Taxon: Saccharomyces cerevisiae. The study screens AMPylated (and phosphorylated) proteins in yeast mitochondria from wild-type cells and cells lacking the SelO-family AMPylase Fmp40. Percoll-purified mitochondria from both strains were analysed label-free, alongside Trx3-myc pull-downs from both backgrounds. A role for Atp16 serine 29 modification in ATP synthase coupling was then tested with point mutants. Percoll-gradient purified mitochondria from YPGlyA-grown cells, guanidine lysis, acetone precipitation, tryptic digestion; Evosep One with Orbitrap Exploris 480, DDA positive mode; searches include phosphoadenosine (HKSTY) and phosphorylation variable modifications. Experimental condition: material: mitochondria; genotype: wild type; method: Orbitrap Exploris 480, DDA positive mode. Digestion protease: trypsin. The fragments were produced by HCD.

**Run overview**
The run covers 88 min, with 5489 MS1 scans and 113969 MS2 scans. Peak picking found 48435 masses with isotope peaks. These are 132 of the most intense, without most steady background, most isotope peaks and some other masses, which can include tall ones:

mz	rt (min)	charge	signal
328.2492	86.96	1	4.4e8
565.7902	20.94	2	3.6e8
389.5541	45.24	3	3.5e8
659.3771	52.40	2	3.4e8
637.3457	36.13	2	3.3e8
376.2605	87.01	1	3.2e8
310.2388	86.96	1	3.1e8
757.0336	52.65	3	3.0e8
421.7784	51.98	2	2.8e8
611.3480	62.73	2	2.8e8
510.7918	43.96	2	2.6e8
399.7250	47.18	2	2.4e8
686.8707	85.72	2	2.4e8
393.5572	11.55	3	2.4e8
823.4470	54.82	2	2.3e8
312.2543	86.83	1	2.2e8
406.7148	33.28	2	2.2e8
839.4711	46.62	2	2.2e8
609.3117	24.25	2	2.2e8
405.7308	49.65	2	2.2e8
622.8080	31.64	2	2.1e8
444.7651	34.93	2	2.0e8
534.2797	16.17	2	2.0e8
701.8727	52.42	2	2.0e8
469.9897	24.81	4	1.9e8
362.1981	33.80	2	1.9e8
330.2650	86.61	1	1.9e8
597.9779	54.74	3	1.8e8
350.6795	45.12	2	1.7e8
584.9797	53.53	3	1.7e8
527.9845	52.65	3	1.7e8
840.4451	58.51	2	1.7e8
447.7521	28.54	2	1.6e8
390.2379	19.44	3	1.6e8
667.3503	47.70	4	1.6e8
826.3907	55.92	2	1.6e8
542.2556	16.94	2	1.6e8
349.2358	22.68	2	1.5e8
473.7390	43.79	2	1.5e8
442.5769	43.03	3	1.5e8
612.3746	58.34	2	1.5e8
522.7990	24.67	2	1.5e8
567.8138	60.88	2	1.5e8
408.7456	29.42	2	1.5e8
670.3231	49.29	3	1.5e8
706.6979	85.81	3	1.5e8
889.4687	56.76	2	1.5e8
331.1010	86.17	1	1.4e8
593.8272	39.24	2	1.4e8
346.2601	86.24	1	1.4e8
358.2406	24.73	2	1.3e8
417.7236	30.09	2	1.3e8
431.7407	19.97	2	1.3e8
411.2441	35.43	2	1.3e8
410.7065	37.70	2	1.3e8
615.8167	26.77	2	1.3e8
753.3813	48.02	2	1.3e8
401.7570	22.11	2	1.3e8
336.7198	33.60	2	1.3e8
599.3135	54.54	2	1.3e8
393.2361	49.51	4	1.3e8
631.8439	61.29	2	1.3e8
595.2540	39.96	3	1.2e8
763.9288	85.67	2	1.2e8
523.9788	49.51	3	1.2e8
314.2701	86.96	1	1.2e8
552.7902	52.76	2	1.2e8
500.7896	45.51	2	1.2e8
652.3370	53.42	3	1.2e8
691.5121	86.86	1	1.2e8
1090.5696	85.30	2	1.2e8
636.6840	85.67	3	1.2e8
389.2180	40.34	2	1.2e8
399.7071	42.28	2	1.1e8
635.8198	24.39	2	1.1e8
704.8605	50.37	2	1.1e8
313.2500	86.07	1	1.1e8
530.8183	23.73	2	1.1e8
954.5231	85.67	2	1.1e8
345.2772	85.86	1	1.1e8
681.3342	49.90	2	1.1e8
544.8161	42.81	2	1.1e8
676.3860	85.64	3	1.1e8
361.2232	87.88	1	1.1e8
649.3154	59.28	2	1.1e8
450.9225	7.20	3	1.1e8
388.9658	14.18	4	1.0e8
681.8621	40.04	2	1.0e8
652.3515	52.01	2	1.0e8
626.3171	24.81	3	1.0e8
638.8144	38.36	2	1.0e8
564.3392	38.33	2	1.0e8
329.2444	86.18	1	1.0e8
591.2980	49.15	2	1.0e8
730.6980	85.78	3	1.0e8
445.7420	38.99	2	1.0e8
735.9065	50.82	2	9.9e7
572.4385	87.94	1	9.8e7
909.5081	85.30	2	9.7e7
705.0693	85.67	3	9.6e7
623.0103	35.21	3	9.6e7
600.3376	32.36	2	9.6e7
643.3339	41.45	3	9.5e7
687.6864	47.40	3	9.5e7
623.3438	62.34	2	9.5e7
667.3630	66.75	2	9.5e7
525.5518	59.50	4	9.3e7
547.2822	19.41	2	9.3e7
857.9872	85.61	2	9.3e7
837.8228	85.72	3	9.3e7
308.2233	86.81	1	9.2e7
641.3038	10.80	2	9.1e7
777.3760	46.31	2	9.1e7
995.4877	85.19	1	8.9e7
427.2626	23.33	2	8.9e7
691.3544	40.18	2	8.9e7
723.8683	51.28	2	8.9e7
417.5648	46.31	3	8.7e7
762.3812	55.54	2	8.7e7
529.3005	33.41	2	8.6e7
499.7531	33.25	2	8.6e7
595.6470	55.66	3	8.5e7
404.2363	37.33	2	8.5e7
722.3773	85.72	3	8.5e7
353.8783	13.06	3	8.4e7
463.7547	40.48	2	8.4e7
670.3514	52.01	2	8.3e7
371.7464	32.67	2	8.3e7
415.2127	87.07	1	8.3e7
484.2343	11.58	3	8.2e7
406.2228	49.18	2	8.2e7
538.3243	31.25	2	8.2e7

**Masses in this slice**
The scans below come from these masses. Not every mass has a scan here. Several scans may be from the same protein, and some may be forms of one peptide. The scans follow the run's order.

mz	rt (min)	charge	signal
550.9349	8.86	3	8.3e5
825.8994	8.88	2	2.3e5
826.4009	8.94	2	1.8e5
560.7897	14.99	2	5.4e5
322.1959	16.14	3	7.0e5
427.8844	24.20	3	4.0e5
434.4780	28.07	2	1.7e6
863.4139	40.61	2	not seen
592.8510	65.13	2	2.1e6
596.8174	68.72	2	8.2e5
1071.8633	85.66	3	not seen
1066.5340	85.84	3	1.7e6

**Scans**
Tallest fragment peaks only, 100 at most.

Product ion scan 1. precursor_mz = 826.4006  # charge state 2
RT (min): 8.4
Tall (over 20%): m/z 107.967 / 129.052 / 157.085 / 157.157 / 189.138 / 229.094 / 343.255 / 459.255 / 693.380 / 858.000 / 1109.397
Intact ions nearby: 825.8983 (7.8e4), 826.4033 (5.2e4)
Candidates:
#1 NNSENASQLPHPSQK as its M+1 isotope (confidence 60%)
#2 something else (confidence 40%)
Marked peaks:
* 459.255 = y4
* 693.380 = y6
* 229.094 = b2

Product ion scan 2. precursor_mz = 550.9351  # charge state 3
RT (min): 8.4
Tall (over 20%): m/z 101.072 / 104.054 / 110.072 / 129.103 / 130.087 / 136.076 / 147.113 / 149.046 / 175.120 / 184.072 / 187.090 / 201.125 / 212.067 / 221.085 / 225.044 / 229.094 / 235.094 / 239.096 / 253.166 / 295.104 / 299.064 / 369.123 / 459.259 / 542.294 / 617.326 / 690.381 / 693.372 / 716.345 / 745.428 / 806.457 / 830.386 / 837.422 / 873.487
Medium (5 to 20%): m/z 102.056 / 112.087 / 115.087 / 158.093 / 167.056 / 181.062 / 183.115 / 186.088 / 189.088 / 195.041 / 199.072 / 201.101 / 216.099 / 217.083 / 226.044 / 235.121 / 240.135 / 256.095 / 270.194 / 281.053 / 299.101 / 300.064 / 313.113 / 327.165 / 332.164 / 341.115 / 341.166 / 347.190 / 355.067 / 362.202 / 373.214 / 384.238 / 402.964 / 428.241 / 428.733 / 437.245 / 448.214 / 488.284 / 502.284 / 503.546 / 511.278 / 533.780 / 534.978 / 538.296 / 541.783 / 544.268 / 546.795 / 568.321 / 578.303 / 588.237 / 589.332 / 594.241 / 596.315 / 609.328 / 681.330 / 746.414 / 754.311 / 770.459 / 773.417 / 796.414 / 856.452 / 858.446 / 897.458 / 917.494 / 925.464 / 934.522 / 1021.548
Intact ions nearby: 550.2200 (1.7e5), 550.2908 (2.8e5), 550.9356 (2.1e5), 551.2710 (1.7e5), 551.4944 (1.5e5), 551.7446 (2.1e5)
Candidates:
#1 NNSENASQLPHPSQK (confidence 99%)
Marked peaks:
* 693.372 = y6
* 459.259 = y4
* 110.072 = Imm-H
* 129.103 = y1-H2O
* 130.087 = y1-NH3
* 147.113 = y1
* 212.067 = b2-NH3
* 101.072 = Imm-Q
* 229.094 = b2
* 806.457 = y7
* 1021.548 = y9
* 102.056 = Imm-E
* 511.278 = y9(2+)
* 596.315 = y5
* 362.202 = y3
* 299.101 = b3-NH3
* 347.190 = y6(2+)
* 917.494 = y8-NH3
* 546.795 = y10(2+)
* 201.101 = a2
* 578.303 = y5-H2O
* 934.522 = y8

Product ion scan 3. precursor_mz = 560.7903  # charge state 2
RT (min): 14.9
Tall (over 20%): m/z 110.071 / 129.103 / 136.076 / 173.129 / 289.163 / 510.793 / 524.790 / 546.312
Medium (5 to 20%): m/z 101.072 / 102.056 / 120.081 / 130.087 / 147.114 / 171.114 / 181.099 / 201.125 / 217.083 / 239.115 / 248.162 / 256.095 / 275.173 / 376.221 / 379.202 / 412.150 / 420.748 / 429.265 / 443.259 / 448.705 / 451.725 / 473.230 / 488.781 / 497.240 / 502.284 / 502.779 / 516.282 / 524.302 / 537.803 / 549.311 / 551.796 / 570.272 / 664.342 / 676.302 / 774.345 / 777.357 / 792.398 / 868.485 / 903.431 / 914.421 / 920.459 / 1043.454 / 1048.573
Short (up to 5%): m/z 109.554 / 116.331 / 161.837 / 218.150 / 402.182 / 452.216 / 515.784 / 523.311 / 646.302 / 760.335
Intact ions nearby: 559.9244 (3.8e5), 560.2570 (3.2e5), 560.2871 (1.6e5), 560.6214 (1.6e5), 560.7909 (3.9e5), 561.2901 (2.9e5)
Candidates:
#1 TVQQDGIMTK (confidence 99%)
Marked peaks:
* 173.129 = a2
* 129.103 = y1-H2O
* 903.431 = y8-NH3
* 920.459 = y8
* 101.072 = Imm-Q
* 664.342 = y6
* 147.114 = y1
* 248.162 = y2
* 451.725 = y8-H2O(2+)
* 130.087 = y1-NH3
* 792.398 = y7
* 201.125 = b2
* 549.311 = y5
* 379.202 = y3
* 452.216 = y8-NH3(2+)

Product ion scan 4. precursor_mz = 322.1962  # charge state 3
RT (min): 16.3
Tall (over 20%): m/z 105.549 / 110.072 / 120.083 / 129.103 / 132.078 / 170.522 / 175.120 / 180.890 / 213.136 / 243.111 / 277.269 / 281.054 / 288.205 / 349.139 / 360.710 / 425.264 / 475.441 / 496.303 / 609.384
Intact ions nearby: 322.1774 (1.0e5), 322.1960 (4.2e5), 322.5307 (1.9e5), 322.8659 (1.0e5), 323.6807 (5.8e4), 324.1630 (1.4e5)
Candidates:
#1 INQLAHLR (confidence 99%)
Marked peaks:
* 175.120 = y1
* 425.264 = y3
* 609.384 = y5
* 496.303 = y4
* 110.072 = Imm-H
* 288.205 = y2
* 213.136 = y3(2+)
* 243.111 = internal-NQ
* 360.710 = y6-NH3(2+)

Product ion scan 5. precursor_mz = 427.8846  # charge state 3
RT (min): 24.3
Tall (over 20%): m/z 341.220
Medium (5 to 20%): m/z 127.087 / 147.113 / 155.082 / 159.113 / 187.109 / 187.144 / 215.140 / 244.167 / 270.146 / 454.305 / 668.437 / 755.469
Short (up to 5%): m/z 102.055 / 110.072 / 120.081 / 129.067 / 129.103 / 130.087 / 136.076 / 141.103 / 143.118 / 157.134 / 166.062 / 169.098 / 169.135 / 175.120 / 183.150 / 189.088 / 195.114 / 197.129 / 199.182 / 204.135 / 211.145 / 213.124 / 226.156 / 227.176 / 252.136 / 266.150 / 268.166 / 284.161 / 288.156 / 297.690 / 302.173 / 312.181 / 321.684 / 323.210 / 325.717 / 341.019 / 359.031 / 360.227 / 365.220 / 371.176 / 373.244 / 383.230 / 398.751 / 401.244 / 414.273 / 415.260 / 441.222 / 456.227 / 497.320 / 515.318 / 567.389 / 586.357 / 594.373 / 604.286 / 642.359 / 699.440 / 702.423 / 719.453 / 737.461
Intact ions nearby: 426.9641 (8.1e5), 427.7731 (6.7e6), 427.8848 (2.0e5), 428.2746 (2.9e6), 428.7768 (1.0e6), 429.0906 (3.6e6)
Candidates:
#1 EQLGIHYEHR (confidence 75%)
#2 something else (confidence 25%)
Marked peaks:
* 604.286 = y4
* 371.176 = y5(2+)
* 110.072 = Imm-H
* 136.076 = Imm-Y
* 175.120 = y1
* 312.181 = y2
* 456.227 = y7(2+)
* 441.222 = y3
* 102.055 = a1

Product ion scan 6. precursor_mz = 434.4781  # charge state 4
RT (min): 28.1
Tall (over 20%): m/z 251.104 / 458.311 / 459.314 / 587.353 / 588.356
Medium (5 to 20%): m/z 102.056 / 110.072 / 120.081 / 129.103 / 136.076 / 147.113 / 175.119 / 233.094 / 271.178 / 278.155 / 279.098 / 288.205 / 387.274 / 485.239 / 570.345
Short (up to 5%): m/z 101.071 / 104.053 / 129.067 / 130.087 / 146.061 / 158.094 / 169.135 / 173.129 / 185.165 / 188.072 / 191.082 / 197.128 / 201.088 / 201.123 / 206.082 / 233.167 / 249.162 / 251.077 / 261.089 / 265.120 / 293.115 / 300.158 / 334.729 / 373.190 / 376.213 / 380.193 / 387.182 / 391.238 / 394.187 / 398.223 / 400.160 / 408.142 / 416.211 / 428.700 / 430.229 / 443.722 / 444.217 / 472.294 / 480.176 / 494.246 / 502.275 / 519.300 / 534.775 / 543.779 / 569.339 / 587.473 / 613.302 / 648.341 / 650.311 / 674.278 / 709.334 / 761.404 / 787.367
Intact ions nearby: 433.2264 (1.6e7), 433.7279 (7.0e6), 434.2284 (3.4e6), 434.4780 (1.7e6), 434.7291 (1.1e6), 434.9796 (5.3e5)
Candidates:
#1 IFHDHHVTVEQLMK as its M+1 isotope (confidence 90%)
Marked peaks:
* 102.056 = Imm-E
* 147.113 = y1
* 110.072 = Imm-H
* 278.155 = y2
* 485.239 = b8-H2O(2+)
* 120.081 = Imm-F
* 129.103 = y1-H2O
* 101.071 = Imm-Q
* 130.087 = y1-NH3
* 494.246 = b8(2+)
* 394.187 = b6(2+)
* 502.275 = y4-NH3
* 233.167 = a2
* 650.311 = b5
* 443.722 = b7(2+)
* 787.367 = b6
* 391.238 = y3
* 104.053 = Imm-M
* 534.775 = b9-H2O(2+)
* 648.341 = y5
* 519.300 = y4
* 543.779 = b9(2+)
* 398.223 = b3

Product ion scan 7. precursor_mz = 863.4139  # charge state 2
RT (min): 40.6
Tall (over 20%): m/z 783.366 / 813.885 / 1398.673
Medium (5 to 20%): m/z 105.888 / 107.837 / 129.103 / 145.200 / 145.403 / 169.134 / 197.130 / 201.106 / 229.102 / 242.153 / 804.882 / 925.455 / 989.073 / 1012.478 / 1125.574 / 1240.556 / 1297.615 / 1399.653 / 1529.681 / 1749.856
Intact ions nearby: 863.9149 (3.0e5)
Candidates:
#1 VPMTGDLSTGNTFETR (confidence 99%)
Marked peaks:
* 783.366 = b8-H2O
* 1398.673 = y13
* 813.885 = y15(2+)
* 1297.615 = y12
* 197.130 = b2
* 1012.478 = y9
* 1529.681 = y14
* 1125.574 = y10
* 1240.556 = y11
* 169.134 = a2
* 925.455 = y8
* 229.102 = internal-PM
* 804.882 = y15-H2O(2+)
* 201.106 = internal-PM-CO

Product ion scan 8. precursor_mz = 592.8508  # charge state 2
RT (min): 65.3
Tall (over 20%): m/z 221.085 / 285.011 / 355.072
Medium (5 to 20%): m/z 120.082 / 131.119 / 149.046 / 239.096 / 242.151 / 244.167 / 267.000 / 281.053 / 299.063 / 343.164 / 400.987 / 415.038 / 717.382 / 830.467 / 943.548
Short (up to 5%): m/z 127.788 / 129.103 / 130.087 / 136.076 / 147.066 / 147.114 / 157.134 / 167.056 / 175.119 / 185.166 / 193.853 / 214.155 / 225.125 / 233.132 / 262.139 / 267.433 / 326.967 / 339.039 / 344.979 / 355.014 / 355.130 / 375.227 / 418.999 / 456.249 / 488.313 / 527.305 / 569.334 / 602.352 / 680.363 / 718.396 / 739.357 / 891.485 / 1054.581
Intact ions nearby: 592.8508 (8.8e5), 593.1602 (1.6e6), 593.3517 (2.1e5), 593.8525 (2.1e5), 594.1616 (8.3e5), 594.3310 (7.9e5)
Candidates:
#1 IQLIDNLLDK (confidence 99%)
Marked peaks:
* 242.151 = b2
* 943.548 = y8
* 717.382 = y6
* 830.467 = y7
* 343.164 = internal-IDN
* 147.114 = y1
* 456.249 = internal-LIDN
* 225.125 = b2-NH3
* 527.305 = y9-H2O(2+)
* 602.352 = y5
* 129.103 = y1-H2O
* 488.313 = y4
* 262.139 = y2
* 1054.581 = y9-NH3
* 375.227 = y3
* 214.155 = a2
* 680.363 = b6-NH3
* 130.087 = y1-NH3

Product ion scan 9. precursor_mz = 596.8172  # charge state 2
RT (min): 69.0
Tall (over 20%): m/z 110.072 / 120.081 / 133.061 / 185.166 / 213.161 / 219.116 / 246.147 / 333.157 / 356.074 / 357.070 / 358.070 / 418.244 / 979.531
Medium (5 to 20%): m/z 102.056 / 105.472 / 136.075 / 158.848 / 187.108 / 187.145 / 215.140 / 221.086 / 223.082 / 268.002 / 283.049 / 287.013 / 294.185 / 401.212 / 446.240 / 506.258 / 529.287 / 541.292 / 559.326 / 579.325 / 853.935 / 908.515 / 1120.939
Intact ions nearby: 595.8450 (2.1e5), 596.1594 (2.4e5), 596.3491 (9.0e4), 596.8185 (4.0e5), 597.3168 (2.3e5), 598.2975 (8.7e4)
Candidates:
#1 FANILESATLN (confidence 99%)
Marked peaks:
* 133.061 = y1
* 120.081 = Imm-F
* 333.157 = b3
* 219.116 = b2
* 418.244 = a4
* 246.147 = y2
* 446.240 = b4
* 559.326 = b5
* 102.056 = Imm-E

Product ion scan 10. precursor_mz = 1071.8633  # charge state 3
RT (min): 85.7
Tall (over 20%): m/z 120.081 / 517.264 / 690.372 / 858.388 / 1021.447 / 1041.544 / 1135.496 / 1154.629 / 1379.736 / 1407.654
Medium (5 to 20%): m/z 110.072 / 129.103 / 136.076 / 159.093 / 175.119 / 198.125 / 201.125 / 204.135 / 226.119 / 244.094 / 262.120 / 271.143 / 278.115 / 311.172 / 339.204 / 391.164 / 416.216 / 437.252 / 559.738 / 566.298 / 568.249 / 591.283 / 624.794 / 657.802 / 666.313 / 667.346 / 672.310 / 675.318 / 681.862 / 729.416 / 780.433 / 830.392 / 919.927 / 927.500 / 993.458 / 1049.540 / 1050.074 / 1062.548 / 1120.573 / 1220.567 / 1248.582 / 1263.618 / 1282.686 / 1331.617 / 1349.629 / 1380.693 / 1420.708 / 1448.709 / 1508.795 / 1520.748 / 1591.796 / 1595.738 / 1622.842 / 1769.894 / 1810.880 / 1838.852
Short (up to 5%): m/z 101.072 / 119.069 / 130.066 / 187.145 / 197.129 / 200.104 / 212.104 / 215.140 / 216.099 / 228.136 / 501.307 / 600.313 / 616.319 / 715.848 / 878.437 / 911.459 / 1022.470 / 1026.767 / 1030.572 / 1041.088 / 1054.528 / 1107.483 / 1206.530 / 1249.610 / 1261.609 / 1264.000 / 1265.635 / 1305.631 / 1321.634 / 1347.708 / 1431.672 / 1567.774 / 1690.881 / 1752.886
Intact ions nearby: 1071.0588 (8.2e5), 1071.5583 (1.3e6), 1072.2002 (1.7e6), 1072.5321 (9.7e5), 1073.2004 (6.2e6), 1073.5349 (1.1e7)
Candidates:
#1 NYDGDVQSDIVAQGFGSLGLM(+15.99)TSILVTPDGK (confidence 90%)
Marked peaks:
* 120.081 = Imm-F
* 517.264 = y5
* 416.216 = y4
* 136.076 = Imm-Y
* 129.103 = y1-H2O
* 278.115 = b2
* 729.416 = y7
* 204.135 = y2
* 101.072 = Imm-Q
* 1206.530 = b11
* 1347.708 = y13
* 1030.572 = y10

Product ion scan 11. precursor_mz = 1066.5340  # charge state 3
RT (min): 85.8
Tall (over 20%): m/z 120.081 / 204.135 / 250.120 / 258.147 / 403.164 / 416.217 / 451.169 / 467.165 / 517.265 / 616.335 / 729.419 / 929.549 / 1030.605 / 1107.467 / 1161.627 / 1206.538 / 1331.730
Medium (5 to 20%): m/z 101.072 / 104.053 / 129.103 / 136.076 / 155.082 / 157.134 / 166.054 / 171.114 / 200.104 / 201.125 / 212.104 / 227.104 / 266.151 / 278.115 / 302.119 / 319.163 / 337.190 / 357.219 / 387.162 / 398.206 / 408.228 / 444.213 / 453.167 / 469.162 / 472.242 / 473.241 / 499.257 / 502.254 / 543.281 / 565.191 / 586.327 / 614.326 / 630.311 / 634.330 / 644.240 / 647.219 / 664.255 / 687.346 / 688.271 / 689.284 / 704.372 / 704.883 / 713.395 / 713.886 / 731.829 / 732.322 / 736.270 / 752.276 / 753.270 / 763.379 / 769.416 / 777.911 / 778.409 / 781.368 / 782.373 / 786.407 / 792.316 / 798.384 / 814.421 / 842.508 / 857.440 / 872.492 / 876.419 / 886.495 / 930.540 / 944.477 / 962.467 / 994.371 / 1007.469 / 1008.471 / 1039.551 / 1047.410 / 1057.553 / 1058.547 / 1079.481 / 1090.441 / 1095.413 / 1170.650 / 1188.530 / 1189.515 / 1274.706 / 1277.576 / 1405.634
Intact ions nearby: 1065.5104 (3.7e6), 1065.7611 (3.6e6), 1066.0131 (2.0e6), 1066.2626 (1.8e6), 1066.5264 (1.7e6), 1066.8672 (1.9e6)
Relative to scan 10, this peptide measures about 15.99 Da lighter. Shared peaks include that scan's b2, b11, y2, y4, y5 and y7. Shifted by that mass: scan 10's y13 to 1331.730.
Candidates:
#1 NYDGDVQSDIVAQGFGSLGLMTSILVTPDGK (confidence 99%)
Marked peaks:
* 416.217 = y4
* 517.265 = y5
* 120.081 = Imm-F
* 1331.730 = y13
* 729.419 = y7
* 616.335 = y6
* 204.135 = y2
* 1161.627 = y11
* 258.147 = internal-GSL
* 1107.467 = b10
* 1206.538 = b11
* 250.120 = a2
* 994.371 = b9
* 664.255 = b6
* 278.115 = b2
* 136.076 = Imm-Y
* 842.508 = y8
* 565.191 = b5
* 792.316 = b7
* 1189.515 = b11-NH3
* 499.257 = y5-H2O
* 398.206 = y4-H2O
* 444.213 = internal-QSDI
* 1277.576 = b12
* 1090.441 = b10-NH3
* 1274.706 = y12
* 319.163 = y3
* 104.053 = Imm-M
* 201.125 = internal-SL
* 200.104 = internal-AQ
* 129.103 = y1-H2O
* 1405.634 = b13
* 101.072 = Imm-Q
* 171.114 = internal-VA
* 1188.530 = b11-H2O

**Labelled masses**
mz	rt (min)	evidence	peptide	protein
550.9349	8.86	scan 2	NNSENASQLPHPSQK	ZIM17
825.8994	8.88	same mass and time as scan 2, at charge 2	NNSENASQLPHPSQK	ZIM17
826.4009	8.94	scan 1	NNSENASQLPHPSQK as its M+1 isotope (uncertain)	ZIM17, if the peptide is right
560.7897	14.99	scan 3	TVQQDGIMTK	IDP1
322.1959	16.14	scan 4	INQLAHLR	CBS1
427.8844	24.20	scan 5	EQLGIHYEHR (uncertain)	IDP1, if the peptide is right
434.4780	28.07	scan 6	IFHDHHVTVEQLMK as its M+1 isotope	ZIM17
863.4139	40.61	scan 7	VPMTGDLSTGNTFETR	CBS1
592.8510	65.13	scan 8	IQLIDNLLDK	PGK1
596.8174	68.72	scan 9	FANILESATLN	IDP1
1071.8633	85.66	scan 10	NYDGDVQSDIVAQGFGSLGLM(+15.99)TSILVTPDGK	IDP1
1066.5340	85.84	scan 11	NYDGDVQSDIVAQGFGSLGLMTSILVTPDGK	IDP1

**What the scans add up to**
- Scans 2 and 6: 2 peptides of Mitochondrial protein import protein ZIM17 (ZIM17, P42844). These scans cover residues 115-128 and 160-174 of its 174 residues. Scan 1 may belong here too.
- Scans 3, 9, 10 and 11: 3 peptides of Isocitrate dehydrogenase [NADP], mitochondrial (IDP1, P21954). These scans cover residues 288-318 and 372-392 of its 428 residues. Scan 5 may belong here too.
- Scans 4 and 7: 2 peptides of Cytochrome b translational activator protein CBS1, mitochondrial (CBS1, P14066). These scans cover residues 77-92 and 156-163 of its 229 residues.